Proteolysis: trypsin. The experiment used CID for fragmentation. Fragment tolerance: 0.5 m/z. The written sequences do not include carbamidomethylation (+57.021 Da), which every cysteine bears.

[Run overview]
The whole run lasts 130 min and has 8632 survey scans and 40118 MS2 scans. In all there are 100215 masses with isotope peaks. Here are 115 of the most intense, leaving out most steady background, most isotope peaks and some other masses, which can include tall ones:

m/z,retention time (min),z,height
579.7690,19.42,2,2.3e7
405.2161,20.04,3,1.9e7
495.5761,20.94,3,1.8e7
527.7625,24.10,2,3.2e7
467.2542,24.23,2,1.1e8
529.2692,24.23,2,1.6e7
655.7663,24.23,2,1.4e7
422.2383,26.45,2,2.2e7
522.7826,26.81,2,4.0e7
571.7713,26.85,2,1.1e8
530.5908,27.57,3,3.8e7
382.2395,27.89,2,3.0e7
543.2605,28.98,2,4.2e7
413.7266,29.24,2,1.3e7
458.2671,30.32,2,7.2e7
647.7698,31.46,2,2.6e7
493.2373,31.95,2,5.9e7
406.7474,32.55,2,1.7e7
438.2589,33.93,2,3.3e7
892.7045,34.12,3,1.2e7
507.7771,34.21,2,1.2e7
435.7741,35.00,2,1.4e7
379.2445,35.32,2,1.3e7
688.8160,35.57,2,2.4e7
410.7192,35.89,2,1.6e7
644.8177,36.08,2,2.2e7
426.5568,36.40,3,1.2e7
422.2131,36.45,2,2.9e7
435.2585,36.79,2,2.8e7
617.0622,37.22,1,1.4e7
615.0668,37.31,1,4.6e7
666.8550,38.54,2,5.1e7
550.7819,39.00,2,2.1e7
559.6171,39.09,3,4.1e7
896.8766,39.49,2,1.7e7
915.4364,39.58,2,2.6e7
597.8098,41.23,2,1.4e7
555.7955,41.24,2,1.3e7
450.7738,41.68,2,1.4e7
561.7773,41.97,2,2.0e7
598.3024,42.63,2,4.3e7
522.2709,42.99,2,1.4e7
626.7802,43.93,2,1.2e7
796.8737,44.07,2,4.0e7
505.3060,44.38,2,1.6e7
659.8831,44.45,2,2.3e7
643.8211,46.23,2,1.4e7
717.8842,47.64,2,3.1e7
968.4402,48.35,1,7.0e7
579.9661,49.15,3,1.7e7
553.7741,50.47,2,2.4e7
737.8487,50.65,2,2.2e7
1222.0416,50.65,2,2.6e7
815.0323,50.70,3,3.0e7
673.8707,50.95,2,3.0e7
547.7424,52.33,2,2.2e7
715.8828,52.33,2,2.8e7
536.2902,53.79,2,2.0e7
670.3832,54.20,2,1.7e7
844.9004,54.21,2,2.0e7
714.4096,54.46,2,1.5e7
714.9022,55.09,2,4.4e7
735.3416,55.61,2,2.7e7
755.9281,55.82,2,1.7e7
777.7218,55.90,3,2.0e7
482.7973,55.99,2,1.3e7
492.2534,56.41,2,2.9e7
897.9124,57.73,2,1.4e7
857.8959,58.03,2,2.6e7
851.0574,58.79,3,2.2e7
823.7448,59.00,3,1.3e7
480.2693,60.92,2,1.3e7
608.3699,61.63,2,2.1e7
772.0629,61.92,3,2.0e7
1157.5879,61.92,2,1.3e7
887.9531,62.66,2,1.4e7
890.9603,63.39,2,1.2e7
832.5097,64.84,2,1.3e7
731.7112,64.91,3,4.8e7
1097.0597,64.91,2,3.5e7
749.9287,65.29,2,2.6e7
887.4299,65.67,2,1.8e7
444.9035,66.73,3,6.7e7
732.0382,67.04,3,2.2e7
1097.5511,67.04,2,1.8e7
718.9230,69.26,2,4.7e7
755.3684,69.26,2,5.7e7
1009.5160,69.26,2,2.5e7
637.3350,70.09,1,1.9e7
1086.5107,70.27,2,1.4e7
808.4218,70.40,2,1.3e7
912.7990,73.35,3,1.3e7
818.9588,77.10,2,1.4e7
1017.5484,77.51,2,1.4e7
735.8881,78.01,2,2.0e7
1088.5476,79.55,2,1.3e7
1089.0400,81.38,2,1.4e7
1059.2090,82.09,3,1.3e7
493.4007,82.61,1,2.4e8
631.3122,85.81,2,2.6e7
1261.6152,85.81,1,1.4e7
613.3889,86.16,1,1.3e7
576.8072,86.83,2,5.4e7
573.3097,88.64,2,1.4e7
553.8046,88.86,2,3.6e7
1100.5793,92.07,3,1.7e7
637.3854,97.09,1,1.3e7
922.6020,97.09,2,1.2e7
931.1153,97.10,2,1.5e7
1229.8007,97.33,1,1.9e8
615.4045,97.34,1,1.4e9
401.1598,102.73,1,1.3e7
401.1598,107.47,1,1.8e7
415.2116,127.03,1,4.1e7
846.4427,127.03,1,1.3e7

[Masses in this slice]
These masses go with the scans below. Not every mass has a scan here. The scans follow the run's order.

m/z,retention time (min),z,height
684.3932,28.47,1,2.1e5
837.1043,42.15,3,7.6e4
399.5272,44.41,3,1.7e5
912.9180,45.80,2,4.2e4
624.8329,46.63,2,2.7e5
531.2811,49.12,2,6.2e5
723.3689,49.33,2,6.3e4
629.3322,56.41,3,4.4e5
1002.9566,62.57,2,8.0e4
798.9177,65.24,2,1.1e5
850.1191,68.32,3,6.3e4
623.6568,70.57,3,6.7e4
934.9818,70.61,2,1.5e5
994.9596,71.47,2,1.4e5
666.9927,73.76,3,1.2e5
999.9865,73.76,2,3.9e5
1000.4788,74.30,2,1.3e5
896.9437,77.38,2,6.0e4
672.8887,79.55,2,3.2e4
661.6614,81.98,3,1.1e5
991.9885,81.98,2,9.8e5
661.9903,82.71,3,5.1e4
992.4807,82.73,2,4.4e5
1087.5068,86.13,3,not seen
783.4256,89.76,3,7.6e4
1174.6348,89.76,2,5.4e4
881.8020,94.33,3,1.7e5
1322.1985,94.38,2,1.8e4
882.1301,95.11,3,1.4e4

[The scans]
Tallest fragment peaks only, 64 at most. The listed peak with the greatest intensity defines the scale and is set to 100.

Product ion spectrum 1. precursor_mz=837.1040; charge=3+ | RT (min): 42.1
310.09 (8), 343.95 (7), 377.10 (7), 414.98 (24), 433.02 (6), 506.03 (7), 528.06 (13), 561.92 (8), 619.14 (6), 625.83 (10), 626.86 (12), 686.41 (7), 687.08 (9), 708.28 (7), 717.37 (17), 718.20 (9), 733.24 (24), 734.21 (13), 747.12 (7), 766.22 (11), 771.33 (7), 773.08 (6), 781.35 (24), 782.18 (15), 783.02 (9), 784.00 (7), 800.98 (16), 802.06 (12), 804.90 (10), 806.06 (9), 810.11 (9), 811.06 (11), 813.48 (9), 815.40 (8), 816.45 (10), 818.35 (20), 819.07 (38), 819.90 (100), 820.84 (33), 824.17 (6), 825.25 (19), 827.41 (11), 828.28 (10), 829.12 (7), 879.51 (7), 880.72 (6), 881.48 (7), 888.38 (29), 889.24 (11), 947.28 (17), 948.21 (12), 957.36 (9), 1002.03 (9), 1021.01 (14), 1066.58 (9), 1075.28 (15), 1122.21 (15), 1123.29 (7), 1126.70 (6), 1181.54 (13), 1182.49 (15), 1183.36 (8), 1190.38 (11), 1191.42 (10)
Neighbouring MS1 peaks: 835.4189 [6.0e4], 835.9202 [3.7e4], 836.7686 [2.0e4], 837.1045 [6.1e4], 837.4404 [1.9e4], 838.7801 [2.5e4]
Fragment ions: 377.10 y3, 506.03 y4, 619.14 y5, 310.09 y5^2+, 747.12 y6, 947.28 y8, 1075.28 y9, 888.38 y16^2+, 1126.70 y20^2+, 1190.38 y21^2+, 733.24 b6, 717.37 b13^2+, 781.35 b14^2+, 881.48 b16^2+, 1002.03 b18^2+, 1066.58 b19^2+, 1181.54 b21^2+ or y21-H2O^2+, 734.21 b6 isotope, 948.21 y8 isotope
Proposed sequence: KQLLLHPESDNSAQLSQIETEK as its M+1 isotope
Assignment confidence: 99%

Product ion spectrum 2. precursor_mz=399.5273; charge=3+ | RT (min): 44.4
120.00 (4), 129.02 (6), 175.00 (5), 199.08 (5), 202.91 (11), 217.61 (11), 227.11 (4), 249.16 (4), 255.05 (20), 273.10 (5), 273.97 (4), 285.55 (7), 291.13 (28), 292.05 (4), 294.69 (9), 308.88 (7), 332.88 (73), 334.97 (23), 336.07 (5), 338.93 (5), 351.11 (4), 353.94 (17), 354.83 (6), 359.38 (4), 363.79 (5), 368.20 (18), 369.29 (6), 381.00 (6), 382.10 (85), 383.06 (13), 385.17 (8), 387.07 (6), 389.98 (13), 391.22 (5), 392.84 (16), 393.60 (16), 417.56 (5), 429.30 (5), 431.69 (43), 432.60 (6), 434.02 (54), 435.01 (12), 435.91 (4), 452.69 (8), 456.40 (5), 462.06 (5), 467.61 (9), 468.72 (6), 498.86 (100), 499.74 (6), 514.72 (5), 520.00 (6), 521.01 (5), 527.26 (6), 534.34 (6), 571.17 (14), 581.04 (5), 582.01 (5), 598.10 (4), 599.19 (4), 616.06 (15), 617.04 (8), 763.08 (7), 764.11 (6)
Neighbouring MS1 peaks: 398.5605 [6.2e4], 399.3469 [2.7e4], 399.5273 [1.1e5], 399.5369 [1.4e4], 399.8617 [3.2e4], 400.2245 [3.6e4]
Fragment ions: 175.00 y1, 334.97 y2, 434.02 y3, 217.61 y3^2+, 581.04 y4, 291.13 y4^2+, 616.06 b5, 763.08 b6, 431.69 b7^2+, 353.94 a3, 382.10 b3 or b6^2+, 435.01 y3 isotope
Proposed sequence: FHPSFFVCR
Assignment confidence: 95%

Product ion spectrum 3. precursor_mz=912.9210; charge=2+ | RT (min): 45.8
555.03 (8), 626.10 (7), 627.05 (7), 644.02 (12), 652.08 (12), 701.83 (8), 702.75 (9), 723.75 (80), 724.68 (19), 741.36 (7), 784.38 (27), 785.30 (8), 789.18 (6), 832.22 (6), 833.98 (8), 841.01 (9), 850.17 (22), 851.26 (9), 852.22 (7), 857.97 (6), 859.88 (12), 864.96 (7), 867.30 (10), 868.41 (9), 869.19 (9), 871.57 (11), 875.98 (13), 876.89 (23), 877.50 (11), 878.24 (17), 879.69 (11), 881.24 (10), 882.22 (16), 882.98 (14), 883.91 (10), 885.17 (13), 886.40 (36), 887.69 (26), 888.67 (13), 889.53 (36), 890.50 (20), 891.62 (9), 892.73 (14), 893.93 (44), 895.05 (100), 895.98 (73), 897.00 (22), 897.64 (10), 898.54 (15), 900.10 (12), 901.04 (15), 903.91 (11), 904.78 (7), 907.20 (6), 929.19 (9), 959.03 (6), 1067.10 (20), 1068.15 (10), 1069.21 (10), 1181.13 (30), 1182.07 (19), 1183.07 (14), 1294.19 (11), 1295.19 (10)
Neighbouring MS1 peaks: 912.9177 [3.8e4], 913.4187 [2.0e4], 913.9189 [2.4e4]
Fragment ions: 652.08 y6, 850.17 y8, 907.20 y9, 1067.10 y10, 1181.13 y11, 1294.19 y12, 784.38 y14^2+, 644.02 b6, 832.22 y8-H2O, 626.10 b6-H2O, 900.10 b8-H2O, 901.04 b8-NH3, 903.91 parent-H2O^2+, 851.26 y8 isotope, 1068.15 y10 isotope, 1182.07 y11 isotope, 1295.19 y12 isotope
Proposed sequence: ASVCLLNCGPTGSETMK
Assignment confidence: 99%

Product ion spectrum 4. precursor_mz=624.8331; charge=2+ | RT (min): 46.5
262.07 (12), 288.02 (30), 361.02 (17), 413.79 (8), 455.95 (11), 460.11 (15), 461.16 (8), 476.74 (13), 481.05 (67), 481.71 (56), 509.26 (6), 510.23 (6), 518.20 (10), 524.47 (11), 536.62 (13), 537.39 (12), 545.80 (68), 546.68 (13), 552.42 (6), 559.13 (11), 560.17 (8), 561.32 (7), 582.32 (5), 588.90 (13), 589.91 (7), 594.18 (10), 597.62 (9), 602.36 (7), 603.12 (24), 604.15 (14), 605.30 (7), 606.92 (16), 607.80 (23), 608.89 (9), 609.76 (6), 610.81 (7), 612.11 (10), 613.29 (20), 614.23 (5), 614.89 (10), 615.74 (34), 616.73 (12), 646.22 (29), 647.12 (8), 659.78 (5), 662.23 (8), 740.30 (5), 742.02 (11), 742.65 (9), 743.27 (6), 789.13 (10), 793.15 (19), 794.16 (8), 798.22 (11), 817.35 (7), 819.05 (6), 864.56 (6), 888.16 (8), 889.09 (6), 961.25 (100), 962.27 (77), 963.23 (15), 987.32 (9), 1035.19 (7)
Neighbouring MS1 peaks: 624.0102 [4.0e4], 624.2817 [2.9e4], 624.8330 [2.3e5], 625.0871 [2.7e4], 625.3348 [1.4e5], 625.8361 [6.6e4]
Fragment ions: -
Proposed sequence: none found

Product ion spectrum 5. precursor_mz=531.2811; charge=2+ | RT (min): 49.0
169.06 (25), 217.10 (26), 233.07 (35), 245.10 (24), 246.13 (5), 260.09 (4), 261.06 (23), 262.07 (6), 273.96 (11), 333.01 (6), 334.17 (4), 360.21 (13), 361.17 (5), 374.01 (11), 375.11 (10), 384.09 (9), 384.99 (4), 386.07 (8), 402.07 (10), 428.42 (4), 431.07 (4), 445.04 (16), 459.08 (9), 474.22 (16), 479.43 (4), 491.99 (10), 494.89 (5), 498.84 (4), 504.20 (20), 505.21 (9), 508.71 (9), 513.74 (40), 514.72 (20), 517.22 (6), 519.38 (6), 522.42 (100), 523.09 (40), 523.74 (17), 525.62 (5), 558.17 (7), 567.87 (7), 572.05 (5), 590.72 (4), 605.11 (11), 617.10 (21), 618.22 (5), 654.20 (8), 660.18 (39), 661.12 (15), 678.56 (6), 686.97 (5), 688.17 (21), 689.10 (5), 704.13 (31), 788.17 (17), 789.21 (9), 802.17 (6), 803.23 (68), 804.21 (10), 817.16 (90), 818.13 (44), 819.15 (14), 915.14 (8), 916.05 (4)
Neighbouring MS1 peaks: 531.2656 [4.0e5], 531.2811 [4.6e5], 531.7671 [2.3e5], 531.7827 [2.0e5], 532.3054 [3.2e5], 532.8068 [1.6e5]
Fragment ions: 260.09 y2, 504.20 y4, 617.10 y5, 688.17 y6, 817.16 y7, 245.10 b2, 374.01 b3, 445.04 b4, 558.17 b5, 802.17 b7, 915.14 b8, 217.10 a2, 522.42 parent-H2O^2+, 523.09 parent-NH3^2+, 618.22 y5 isotope, 689.10 y6 isotope, 818.13 y7 isotope, 916.05 b8 isotope
Proposed sequence: LMEAIEDLK
Assignment confidence: 99%

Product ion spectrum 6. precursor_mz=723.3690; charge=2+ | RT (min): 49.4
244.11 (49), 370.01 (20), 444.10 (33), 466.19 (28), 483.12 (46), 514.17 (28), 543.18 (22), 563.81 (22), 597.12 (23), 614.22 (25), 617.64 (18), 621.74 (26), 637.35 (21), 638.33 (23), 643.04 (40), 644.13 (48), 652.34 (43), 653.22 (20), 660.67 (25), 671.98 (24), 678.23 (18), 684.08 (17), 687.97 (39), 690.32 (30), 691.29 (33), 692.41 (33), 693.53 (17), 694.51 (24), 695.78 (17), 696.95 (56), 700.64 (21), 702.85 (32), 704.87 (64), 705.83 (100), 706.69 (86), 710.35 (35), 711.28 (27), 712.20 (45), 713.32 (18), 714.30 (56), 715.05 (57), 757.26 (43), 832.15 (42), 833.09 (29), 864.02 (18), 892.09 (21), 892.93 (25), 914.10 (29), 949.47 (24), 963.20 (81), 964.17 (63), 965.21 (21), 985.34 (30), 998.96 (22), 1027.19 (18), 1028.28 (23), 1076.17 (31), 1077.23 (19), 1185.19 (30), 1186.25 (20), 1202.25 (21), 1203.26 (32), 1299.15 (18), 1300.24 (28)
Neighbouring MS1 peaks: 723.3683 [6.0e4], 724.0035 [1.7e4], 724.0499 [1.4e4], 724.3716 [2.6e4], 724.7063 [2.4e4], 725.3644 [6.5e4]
Fragment ions: 832.15 y7, 963.20 y8, 1076.17 y9, 652.34 y11^2+, 687.97 y12^2+, 370.01 b4, 483.12 b5, 614.22 b6, 466.19 b5-NH3, 597.12 b6-NH3, 714.30 parent-H2O^2+, 715.05 parent-NH3^2+, 833.09 y7 isotope, 964.17 y8 isotope, 1077.23 y9 isotope
Proposed sequence: AANLLMDENEVVK
Assignment confidence: 99%

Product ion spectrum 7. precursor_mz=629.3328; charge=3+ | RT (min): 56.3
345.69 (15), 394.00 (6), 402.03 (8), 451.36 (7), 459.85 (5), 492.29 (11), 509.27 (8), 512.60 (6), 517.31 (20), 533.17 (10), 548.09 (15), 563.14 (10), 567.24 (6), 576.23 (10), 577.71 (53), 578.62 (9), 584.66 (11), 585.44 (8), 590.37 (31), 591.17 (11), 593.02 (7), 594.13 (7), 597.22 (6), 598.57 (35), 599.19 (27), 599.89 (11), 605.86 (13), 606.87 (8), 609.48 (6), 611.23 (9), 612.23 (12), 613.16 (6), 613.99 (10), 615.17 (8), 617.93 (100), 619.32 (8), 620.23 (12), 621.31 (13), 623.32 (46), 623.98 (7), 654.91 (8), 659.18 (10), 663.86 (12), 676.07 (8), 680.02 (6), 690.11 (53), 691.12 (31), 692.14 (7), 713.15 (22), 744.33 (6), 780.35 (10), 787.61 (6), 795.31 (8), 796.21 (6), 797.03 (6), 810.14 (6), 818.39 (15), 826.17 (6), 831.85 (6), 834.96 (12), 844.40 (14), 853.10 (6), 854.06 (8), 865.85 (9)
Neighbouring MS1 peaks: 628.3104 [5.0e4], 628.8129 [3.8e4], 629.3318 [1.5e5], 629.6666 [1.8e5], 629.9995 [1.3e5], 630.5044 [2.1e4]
Fragment ions: 690.11 y6, 605.86 y10^2+, 844.40 y14^2+, 517.31 b9^2+, 598.57 b10^2+, 576.23 y5-NH3, 563.14 b5 or y14^3+, 834.96 b14^2+ or y14-H2O^2+, 623.32 parent-H2O^3+, 691.12 y6 isotope
Proposed sequence: QALHLLQDNYPEFVAK
Assignment confidence: 99%

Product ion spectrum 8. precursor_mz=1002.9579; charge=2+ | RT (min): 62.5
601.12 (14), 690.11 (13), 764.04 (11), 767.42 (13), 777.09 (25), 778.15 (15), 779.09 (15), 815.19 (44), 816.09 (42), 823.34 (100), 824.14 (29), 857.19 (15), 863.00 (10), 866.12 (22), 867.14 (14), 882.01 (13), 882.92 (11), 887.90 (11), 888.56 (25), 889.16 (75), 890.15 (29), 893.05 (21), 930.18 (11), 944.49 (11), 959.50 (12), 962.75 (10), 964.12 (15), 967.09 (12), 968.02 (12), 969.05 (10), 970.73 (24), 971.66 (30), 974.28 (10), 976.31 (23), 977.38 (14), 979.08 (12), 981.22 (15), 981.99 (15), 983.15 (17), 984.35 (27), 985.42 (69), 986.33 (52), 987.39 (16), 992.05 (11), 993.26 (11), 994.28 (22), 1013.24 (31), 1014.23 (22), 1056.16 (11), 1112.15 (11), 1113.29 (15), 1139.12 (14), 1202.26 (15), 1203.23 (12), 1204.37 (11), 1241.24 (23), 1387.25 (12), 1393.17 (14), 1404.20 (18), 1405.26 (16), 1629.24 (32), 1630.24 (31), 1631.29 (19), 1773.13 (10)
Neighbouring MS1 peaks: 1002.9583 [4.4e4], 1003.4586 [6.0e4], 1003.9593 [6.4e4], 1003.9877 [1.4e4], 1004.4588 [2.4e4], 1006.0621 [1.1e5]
Fragment ions: 866.12 y8, 1013.24 y9, 1112.15 y10, 1241.24 y11, 1404.20 y12, 815.19 y15^2+, 889.16 y16^2+, 601.12 b6, 764.04 b7, 893.05 b8, 992.05 b9, 1139.12 b10, 974.28 b9-H2O, 867.14 y8 isotope, 1014.23 y9 isotope, 1405.26 y12 isotope
Proposed sequence: VEM(ox)PGAYEVFSSEMTVGR
Assignment confidence: 90%

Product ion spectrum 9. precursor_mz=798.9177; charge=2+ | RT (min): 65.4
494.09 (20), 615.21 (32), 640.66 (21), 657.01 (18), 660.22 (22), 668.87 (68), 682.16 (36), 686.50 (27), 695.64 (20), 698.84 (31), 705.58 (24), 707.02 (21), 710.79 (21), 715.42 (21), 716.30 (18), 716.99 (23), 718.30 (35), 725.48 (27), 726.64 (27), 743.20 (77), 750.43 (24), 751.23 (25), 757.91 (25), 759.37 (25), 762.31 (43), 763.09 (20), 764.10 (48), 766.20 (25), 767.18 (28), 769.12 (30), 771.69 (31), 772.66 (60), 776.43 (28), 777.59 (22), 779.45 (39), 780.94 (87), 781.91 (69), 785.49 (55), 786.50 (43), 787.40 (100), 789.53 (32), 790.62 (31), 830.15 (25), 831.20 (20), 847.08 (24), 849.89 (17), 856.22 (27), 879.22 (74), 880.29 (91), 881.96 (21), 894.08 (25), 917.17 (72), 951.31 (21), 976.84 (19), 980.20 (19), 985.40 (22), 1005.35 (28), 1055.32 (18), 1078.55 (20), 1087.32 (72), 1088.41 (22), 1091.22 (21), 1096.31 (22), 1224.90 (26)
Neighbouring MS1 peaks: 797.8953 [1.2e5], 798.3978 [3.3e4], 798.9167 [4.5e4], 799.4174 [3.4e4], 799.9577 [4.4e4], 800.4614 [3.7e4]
Fragment ions: 668.87 y11^2+, 725.48 y12^2+, 1078.55 y9-NH3
Proposed sequence: FLLQDEFNIQTTK
Assignment confidence: 45%
Could also be: other 55%

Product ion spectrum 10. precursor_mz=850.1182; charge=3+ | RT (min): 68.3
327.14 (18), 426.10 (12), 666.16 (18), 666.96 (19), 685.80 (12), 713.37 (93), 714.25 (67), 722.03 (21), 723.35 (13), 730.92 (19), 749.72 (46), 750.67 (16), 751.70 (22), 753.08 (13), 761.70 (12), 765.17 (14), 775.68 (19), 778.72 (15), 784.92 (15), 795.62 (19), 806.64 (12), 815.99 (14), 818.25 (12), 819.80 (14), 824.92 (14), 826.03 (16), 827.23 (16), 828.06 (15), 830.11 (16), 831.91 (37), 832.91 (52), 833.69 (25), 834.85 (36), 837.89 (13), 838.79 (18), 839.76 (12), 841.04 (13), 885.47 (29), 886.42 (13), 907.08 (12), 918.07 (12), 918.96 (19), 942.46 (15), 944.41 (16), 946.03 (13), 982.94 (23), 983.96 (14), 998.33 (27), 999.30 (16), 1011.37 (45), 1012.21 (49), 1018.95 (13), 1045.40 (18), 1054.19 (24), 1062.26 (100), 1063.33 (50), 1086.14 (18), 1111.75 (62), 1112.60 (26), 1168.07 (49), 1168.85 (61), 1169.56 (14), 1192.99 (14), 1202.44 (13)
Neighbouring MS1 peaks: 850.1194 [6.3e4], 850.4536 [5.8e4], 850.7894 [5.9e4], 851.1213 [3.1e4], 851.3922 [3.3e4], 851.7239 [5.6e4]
Fragment ions: 666.16 y6, 918.96 y17^2+, 982.94 y19^2+, 1011.37 y20^2+, 1062.26 y21^2+, 1111.75 y22^2+, 1168.07 y23^2+, 327.14 b3, 426.10 b4, 1045.40 b11, 765.17 b16^2+, 885.47 b18^2+, 942.46 b19^2+
Proposed sequence: NVLVTGGAGYIGSHTTLQLLEGGYK
Assignment confidence: 99%

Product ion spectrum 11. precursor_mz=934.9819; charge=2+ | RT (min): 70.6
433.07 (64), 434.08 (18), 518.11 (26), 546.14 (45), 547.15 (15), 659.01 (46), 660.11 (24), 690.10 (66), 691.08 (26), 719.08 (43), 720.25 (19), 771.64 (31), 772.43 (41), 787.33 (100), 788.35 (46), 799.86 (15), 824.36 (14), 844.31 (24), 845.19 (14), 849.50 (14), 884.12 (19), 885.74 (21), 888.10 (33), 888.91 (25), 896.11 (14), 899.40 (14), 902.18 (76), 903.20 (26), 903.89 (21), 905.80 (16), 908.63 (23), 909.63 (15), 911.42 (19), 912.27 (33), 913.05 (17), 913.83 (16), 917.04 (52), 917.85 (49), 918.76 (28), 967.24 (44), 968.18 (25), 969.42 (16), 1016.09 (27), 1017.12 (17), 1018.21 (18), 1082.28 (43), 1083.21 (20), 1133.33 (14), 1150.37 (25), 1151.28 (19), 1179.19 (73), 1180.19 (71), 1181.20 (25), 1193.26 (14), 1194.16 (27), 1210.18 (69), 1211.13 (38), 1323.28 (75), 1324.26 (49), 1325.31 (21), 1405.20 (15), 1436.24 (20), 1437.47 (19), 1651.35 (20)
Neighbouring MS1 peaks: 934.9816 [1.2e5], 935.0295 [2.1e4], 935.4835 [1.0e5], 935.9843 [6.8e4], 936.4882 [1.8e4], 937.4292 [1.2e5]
Fragment ions: 690.10 y6, 967.24 y8, 1082.28 y9, 1210.18 y10, 1323.28 y11, 1436.24 y12, 719.08 y12^2+, 433.07 b4, 546.14 b5, 659.01 b6, 902.18 b8, 1016.09 b9, 1179.19 b10, 1651.35 b14, 1193.26 y10-NH3, 884.12 b8-H2O, 518.11 a5, 787.33 b7 or y13^2+, 434.08 b4 isotope, 547.15 b5 isotope, 660.11 b6 isotope, 691.08 y6 isotope, 903.20 b8 isotope, 968.18 y8 isotope, 1017.12 b9 isotope, 1083.21 y9 isotope, 1211.13 y10 isotope, 1324.26 y11 isotope
Proposed sequence: (pyro)-QALHLLQDNYPEFVAK
Assignment confidence: 99%

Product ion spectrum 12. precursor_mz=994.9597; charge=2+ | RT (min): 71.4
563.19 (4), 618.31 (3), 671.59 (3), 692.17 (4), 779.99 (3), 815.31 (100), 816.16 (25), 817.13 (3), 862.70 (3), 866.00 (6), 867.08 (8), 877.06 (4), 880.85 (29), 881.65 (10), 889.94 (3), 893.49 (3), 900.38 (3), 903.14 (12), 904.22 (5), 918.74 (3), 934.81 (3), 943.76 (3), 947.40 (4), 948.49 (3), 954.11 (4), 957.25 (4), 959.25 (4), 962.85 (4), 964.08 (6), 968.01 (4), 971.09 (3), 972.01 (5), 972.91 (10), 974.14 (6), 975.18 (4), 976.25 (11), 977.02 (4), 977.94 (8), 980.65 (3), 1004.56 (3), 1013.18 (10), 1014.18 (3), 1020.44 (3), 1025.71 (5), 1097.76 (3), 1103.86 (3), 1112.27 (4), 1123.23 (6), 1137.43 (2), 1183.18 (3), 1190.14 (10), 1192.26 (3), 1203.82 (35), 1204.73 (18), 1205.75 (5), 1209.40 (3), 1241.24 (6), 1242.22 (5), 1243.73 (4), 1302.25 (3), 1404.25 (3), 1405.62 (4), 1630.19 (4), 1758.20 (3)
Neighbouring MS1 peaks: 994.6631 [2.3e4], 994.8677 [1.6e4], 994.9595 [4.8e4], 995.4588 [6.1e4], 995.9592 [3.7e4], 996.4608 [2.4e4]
Relative to scan 8, this peptide measures about 16.00 Da lighter. Shared peaks include scan 8's y8, y9, y10, y11, y12 and y15^2+. Moved by the same mass, divided by the ion's charge: scan 8's b8 to 877.06, b9 to 976.25, b10 to 1123.23, y16^2+ to 880.85.
Fragment ions: 563.19 y5, 692.17 y6, 866.00 y8, 1013.18 y9, 1112.27 y10, 1241.24 y11, 1404.25 y12, 815.31 y15^2+, 880.85 y16^2+, 877.06 b8, 976.25 b9, 1123.23 b10, 1192.26 b11-H2O, 1014.18 y9 isotope, 1242.22 y11 isotope
Proposed sequence: VEMPGAYEVFSSEMTVGR
Assignment confidence: 99%

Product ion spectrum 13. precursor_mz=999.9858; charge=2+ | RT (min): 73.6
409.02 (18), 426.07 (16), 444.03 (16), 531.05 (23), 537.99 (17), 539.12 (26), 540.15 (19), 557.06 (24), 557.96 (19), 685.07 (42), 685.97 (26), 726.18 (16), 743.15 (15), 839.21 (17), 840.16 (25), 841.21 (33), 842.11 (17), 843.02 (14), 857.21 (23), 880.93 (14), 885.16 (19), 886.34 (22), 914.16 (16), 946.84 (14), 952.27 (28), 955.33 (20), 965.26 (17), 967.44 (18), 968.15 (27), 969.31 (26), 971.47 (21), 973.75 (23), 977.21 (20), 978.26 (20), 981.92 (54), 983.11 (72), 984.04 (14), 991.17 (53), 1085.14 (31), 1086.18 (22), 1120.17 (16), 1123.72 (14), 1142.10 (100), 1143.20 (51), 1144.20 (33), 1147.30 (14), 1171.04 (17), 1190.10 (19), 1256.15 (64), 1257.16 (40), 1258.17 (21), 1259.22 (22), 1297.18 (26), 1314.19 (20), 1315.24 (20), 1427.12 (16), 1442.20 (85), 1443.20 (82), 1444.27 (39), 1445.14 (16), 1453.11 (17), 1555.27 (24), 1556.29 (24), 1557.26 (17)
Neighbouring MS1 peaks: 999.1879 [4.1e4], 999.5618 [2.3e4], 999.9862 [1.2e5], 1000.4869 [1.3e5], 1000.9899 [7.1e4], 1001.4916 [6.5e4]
Fragment ions: 409.02 y3, 537.99 y4, 685.07 y5, 841.21 y7, 1085.14 y9, 1142.10 y10, 1256.15 y11, 1442.20 y12, 1555.27 y13, 885.16 y15^2+, 444.03 b4, 557.06 b5, 743.15 b6, 857.21 b7, 914.16 b8, 1314.19 b12, 426.07 b4-H2O, 539.12 b5-H2O, 726.18 b6-NH3, 839.21 b7-H2O, 840.16 b7-NH3, 842.11 y7 isotope, 1086.18 y9 isotope, 1143.20 y10 isotope, 1257.16 y11 isotope, 1315.24 b12 isotope, 1443.20 y12 isotope, 1556.29 y13 isotope
Proposed sequence: TQTIIWNGPM(ox)GVFEFDK
Assignment confidence: 99%

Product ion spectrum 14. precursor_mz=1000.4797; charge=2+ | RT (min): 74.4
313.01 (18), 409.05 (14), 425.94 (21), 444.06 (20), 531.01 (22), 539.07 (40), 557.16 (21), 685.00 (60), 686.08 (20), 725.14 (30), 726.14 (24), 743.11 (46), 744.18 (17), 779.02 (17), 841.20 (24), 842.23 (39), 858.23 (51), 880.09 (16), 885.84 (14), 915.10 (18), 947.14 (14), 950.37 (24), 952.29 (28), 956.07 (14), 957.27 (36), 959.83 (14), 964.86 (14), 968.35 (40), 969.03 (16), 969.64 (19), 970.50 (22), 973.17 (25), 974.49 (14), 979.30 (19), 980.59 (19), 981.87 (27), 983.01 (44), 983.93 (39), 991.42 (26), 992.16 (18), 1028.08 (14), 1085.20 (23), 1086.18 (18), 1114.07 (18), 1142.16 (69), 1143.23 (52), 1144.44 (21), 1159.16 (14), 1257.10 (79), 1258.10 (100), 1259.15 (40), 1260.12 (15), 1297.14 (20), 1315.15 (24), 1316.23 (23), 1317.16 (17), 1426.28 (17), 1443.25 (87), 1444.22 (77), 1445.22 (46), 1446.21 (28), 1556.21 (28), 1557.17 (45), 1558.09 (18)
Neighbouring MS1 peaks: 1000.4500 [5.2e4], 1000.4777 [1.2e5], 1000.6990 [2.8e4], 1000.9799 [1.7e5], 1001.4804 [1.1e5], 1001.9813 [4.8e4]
Against scan 13, the neutral mass is about 0.99 Da heavier. Shared peaks include that scan's b4, b5, b6, y3, y5, y9 and y10.
Fragment ions: 409.05 y3, 685.00 y5, 1085.20 y9, 1142.16 y10, 1257.10 y11, 1443.25 y12, 1556.21 y13, 885.84 y15^2+, 444.06 b4, 557.16 b5, 743.11 b6, 858.23 b7, 915.10 b8, 1159.16 b10, 1315.15 b12, 1426.28 y12-NH3, 313.01 b3-H2O, 425.94 b4-H2O, 539.07 b5-H2O, 725.14 b6-H2O, 841.20 y7 or b7-NH3, 991.42 parent-H2O^2+, 686.08 y5 isotope, 744.18 b6 isotope, 1086.18 y9 isotope, 1143.23 y10 isotope, 1316.23 b12 isotope, 1444.22 y12 isotope
Proposed sequence: TQTIIWN(deam)GPM(ox)GVFEFDK
Assignment confidence: 98%

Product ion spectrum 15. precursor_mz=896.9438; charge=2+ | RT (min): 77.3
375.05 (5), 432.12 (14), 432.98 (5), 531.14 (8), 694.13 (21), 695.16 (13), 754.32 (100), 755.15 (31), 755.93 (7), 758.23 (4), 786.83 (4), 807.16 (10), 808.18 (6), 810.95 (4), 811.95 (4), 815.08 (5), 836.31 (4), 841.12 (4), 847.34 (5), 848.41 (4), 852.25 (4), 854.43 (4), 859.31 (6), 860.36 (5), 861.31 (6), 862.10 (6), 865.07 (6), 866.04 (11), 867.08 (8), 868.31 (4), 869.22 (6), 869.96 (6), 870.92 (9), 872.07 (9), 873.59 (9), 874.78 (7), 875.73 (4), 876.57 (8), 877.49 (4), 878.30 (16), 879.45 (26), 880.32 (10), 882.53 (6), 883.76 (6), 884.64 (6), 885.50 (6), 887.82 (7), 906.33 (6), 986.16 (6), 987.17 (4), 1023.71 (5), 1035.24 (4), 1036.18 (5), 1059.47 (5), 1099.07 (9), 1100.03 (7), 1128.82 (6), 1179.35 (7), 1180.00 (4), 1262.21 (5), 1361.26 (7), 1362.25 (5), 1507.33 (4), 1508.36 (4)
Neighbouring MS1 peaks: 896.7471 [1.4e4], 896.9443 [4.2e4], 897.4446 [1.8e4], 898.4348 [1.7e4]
Fragment ions: 375.05 y3, 432.12 y4, 531.14 y5, 694.13 y6, 807.16 y7, 906.33 y8, 1035.24 y9, 754.32 y13^2+, 758.23 b7, 986.16 b9, 1099.07 b10, 1262.21 b11, 1361.26 b12, 869.22 b8-H2O, 887.82 parent-H2O^2+, 432.98 y4 isotope, 695.16 y6 isotope, 808.18 y7 isotope, 987.17 b9 isotope, 1100.03 b10 isotope, 1362.25 b12 isotope
Proposed sequence: DGLPEDMEVIYVGSLR
Assignment confidence: 99%

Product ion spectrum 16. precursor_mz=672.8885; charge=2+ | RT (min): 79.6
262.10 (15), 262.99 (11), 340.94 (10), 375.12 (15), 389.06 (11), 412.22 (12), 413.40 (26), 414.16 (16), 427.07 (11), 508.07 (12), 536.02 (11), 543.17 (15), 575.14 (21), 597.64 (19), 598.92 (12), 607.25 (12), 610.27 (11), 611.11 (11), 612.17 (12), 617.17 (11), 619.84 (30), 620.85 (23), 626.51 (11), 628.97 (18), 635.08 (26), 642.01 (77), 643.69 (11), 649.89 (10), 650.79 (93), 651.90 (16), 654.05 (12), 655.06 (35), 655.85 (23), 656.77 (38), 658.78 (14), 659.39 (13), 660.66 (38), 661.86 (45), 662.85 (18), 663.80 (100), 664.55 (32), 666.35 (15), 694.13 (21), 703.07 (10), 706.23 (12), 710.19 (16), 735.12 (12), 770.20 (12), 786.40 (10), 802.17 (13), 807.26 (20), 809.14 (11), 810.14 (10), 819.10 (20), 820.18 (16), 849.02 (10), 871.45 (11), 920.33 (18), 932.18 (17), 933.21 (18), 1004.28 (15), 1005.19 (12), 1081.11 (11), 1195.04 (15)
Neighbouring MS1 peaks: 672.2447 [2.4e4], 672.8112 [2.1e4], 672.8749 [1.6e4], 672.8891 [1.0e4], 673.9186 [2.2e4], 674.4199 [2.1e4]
Fragment ions: 262.10 y2, 375.12 y3, 575.14 y5, 703.07 y6, 802.17 y7, 933.21 y8, 1004.28 y9, 340.94 b3, 412.22 b4, 543.17 b5, 642.01 b6, 770.20 b7, 663.80 parent-H2O^2+, 664.55 parent-NH3^2+, 1005.19 y9 isotope
Proposed sequence: NLIAMVQTVISR
Assignment confidence: 99%

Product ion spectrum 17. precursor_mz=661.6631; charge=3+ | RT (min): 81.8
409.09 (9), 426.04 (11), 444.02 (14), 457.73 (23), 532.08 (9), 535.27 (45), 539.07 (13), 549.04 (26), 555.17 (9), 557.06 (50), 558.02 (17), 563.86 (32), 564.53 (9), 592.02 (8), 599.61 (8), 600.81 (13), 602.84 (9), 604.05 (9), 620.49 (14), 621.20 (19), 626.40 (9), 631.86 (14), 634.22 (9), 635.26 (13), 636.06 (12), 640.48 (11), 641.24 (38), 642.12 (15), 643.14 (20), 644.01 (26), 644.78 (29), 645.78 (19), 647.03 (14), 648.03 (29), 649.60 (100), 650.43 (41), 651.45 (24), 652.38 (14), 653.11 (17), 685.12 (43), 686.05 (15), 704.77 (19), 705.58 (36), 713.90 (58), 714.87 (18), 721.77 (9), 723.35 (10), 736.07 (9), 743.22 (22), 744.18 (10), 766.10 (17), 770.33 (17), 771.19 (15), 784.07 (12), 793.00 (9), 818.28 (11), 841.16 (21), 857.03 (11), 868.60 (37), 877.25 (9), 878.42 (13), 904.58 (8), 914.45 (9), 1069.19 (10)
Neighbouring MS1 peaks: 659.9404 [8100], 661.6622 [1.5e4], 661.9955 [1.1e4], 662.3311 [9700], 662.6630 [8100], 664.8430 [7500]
Relative to scan 13, this peptide measures about 15.99 Da lighter. Recurring here: scan 13's b4, b5, b6, y3, y5 and y7. Moved by the same mass, divided by the ion's charge: scan 13's y9 to 1069.19, y15^2+ to 877.25.
Fragment ions: 409.09 y3, 685.12 y5, 784.07 y6, 841.16 y7, 1069.19 y9, 535.27 y9^2+, 563.86 y10^2+, 713.90 y12^2+, 770.33 y13^2+, 877.25 y15^2+, 444.02 b4, 557.06 b5, 743.22 b6, 457.73 b8^2+, 649.60 b12^2+, 723.35 b13^2+, 426.04 b4-H2O, 558.02 b5 isotope, 686.05 y5 isotope, 744.18 b6 isotope
Proposed sequence: TQTIIWNGPMGVFEFDK
Assignment confidence: 99%

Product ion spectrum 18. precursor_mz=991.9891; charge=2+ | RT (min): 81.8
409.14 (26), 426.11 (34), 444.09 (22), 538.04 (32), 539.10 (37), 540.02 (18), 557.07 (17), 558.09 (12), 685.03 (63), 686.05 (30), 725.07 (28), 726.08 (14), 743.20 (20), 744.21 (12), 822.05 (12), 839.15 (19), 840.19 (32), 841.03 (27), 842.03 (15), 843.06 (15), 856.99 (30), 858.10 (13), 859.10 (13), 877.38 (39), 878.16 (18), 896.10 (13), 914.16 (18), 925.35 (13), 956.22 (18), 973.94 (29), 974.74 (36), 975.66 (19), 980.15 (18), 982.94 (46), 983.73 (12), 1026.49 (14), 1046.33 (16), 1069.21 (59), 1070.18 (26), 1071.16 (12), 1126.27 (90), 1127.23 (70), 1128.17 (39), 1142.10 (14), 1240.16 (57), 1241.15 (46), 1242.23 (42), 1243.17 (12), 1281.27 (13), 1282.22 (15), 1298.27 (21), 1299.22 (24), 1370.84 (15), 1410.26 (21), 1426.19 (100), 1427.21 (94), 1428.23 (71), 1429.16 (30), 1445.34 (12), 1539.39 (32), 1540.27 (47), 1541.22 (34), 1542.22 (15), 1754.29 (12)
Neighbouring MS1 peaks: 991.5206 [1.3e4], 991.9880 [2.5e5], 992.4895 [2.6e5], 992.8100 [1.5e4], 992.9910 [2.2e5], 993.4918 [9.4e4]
The same neutral mass as scan 17, in a different charge state and at about the same time. The peaks in common include that scan's b4, b5, b6, y3, y5, y9 and y15^2+.
Fragment ions: 409.14 y3, 538.04 y4, 685.03 y5, 1069.21 y9, 1126.27 y10, 1240.16 y11, 1426.19 y12, 1539.39 y13, 877.38 y15^2+, 444.09 b4, 557.07 b5, 743.20 b6, 856.99 b7, 914.16 b8, 1142.10 b10, 1298.27 b12, 1445.34 b13, 539.10 b5-H2O, 725.07 b6-H2O, 839.15 b7-H2O, 840.19 b7-NH3, 896.10 b8-H2O, 1281.27 b12-NH3, 982.94 parent-H2O^2+, 686.05 y5 isotope, 744.21 b6 isotope, 858.10 b7 isotope, 1070.18 y9 isotope, 1127.23 y10 isotope, 1241.15 y11 isotope, 1427.21 y12 isotope
Proposed sequence: TQTIIWNGPMGVFEFDK
Assignment confidence: 99%

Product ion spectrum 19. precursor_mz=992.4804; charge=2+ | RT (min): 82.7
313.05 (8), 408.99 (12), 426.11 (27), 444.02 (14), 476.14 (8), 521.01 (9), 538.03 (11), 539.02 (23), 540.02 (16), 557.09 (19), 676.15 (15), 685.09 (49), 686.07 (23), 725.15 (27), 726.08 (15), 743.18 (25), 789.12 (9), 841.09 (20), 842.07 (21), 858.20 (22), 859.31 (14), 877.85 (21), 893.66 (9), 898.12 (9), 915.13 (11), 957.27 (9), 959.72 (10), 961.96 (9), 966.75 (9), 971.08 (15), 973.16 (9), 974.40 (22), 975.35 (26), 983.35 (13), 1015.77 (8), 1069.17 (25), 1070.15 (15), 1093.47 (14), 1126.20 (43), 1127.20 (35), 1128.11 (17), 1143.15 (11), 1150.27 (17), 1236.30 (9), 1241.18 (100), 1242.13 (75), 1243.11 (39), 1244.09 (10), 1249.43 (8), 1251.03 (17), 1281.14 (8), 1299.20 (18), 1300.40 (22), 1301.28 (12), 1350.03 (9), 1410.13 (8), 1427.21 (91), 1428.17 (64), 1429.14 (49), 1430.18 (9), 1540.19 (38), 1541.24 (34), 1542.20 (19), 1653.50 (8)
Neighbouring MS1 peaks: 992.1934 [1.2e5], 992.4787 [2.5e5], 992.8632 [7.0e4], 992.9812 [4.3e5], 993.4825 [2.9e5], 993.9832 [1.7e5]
Against scan 17, this peptide measures about 0.98 Da heavier. The peaks in common include scan 17's b4, b5, b6, y3, y5 and y9.
Fragment ions: 408.99 y3, 538.03 y4, 685.09 y5, 1069.17 y9, 1126.20 y10, 1241.18 y11, 1427.21 y12, 1653.50 y14, 877.85 y15^2+, 444.02 b4, 557.09 b5, 743.18 b6, 858.20 b7, 915.13 b8, 1143.15 b10, 1299.20 b12, 521.01 y4-NH3, 313.05 b3-H2O, 426.11 b4-H2O, 539.02 b5-H2O, 725.15 b6-H2O, 898.12 b8-NH3, 841.09 y7 or b7-NH3, 983.35 parent-H2O^2+, 686.07 y5 isotope, 859.31 b7 isotope, 1070.15 y9 isotope, 1127.20 y10 isotope, 1242.13 y11 isotope, 1428.17 y12 isotope
Proposed sequence: TQTIIWN(deam)GPMGVFEFDK
Assignment confidence: 99%

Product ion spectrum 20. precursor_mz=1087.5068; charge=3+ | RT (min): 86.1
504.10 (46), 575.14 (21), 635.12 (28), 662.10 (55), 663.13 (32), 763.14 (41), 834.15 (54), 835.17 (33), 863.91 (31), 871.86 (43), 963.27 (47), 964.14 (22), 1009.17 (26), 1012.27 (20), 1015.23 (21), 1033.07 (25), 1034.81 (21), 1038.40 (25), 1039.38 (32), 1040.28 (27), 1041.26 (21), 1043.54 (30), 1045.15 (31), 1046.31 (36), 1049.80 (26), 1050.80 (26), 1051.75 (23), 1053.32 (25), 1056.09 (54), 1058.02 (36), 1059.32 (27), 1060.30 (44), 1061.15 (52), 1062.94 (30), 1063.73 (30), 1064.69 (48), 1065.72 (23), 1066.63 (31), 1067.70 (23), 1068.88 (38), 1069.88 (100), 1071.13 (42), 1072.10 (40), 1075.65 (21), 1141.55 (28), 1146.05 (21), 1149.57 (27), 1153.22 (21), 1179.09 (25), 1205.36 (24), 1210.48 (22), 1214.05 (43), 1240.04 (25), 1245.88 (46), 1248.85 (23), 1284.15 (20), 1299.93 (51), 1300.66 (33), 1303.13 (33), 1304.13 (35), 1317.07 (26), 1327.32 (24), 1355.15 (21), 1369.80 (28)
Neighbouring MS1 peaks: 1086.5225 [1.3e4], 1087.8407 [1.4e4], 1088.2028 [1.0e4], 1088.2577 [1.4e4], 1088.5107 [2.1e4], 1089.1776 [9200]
Fragment ions: -
Proposed sequence: unidentified

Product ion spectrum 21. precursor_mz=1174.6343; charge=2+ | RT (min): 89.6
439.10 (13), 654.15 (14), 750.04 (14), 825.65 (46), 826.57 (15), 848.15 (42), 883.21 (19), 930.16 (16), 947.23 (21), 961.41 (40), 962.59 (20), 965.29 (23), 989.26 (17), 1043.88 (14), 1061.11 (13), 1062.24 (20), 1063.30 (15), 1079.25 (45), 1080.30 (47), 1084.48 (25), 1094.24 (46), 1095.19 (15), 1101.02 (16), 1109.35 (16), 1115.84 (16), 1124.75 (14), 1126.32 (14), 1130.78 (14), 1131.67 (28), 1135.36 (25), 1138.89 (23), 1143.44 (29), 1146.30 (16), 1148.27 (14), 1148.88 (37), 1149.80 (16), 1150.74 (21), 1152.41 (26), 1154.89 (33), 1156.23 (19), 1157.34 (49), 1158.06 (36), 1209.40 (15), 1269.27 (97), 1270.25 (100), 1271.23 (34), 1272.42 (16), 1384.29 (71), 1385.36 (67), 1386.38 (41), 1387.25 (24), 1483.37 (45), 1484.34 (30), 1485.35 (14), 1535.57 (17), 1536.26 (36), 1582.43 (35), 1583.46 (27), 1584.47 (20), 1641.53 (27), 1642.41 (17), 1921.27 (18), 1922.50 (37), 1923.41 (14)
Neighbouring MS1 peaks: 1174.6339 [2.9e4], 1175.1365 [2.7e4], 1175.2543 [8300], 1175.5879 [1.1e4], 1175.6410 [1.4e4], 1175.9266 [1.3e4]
Fragment ions: 930.16 y8, 1269.27 y11, 1384.29 y12, 1483.37 y13, 1582.43 y14, 961.41 y17^2+, 1079.25 b10, 848.15 b8-NH3, 947.23 b9-NH3, 1061.11 b10-H2O, 1062.24 b10-NH3, 1148.27 a11, 1063.30 b10-NH3 isotope, 1385.36 y12 isotope, 1484.34 y13 isotope, 1583.46 y14 isotope
Proposed sequence: QLNAPLEVVDPEIADIIELEK
Assignment confidence: 90%

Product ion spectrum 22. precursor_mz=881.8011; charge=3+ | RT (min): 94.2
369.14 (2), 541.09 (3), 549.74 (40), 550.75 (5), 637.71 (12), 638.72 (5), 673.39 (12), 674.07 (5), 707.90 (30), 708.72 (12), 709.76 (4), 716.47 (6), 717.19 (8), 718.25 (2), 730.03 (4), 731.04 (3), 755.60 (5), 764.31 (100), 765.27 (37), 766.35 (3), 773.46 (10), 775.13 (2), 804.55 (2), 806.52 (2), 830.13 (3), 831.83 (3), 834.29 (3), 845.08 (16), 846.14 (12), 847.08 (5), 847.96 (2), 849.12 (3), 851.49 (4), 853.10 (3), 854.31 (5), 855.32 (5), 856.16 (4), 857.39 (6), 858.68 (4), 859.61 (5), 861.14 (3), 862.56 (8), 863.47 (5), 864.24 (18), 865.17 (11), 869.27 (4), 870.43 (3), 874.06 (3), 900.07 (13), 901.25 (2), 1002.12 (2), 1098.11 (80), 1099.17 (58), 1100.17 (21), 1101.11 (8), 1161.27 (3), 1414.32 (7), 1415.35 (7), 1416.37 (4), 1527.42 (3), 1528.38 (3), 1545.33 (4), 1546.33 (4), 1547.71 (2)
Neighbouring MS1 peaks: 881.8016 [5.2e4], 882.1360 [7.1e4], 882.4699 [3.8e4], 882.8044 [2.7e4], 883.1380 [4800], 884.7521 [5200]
Fragment ions: 549.74 y11^2+, 637.71 b12^2+, 673.39 b13^2+, 717.19 b14^2+, 773.46 b15^2+, 900.07 b18^2+, 857.39 b8-NH3, 707.90 b14-H2O^2+, 764.31 b15-H2O^2+
Proposed sequence: LLADQSFVSSIIASLPGVDPNDASVK
Assignment confidence: 90%

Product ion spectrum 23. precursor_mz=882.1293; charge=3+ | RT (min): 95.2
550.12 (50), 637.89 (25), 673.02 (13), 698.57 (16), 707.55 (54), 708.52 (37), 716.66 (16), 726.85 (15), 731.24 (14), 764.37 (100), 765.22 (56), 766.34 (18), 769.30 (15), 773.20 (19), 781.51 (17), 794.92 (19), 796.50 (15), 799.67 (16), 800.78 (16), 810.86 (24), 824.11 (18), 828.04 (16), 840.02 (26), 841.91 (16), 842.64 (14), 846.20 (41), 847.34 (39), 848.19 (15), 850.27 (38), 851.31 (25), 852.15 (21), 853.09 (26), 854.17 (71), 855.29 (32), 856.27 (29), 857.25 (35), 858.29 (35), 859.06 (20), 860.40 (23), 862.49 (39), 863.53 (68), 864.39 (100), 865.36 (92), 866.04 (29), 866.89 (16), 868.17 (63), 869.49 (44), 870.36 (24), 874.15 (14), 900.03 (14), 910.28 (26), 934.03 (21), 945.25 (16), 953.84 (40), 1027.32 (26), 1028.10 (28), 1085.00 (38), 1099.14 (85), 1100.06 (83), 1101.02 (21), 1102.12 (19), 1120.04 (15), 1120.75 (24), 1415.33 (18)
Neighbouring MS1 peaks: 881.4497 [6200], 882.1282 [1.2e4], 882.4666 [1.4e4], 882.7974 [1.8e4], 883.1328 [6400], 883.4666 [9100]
Fragment ions: 731.24 y7, 846.20 y8, 842.64 y17^2+, 850.27 b17^2+, 900.03 b18^2+
Proposed sequence: LLADQSFVSSIIASLPGVDPN(deam)DASVK
Assignment confidence: 50%
Could also be: other 50%

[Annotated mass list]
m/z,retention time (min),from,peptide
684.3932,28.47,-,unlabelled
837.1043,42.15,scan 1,KQLLLHPESDNSAQLSQIETEK as its M+1 isotope
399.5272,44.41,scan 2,FHPSFFVCR
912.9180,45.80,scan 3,ASVCLLNCGPTGSETMK
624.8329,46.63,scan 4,unlabelled
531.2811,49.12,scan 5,LMEAIEDLK
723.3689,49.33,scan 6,AANLLMDENEVVK
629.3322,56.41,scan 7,QALHLLQDNYPEFVAK
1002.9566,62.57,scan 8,VEM(ox)PGAYEVFSSEMTVGR
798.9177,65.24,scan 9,FLLQDEFNIQTTK (only a guess)
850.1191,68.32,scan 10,NVLVTGGAGYIGSHTTLQLLEGGYK
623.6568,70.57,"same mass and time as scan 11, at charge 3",(pyro)-QALHLLQDNYPEFVAK
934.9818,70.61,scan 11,(pyro)-QALHLLQDNYPEFVAK
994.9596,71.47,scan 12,VEMPGAYEVFSSEMTVGR
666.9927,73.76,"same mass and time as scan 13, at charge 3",TQTIIWNGPM(ox)GVFEFDK
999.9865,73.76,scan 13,TQTIIWNGPM(ox)GVFEFDK
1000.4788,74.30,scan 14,TQTIIWN(deam)GPM(ox)GVFEFDK
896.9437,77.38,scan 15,DGLPEDMEVIYVGSLR
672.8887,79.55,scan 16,NLIAMVQTVISR
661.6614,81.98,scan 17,TQTIIWNGPMGVFEFDK
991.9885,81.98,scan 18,TQTIIWNGPMGVFEFDK
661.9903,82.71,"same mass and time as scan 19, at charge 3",TQTIIWN(deam)GPMGVFEFDK
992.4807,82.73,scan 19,TQTIIWN(deam)GPMGVFEFDK
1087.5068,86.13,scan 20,unlabelled
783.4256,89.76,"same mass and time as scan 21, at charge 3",QLNAPLEVVDPEIADIIELEK
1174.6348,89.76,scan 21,QLNAPLEVVDPEIADIIELEK
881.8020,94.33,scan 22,LLADQSFVSSIIASLPGVDPNDASVK
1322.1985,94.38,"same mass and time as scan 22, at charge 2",LLADQSFVSSIIASLPGVDPNDASVK
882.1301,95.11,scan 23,LLADQSFVSSIIASLPGVDPN(deam)DASVK (uncertain)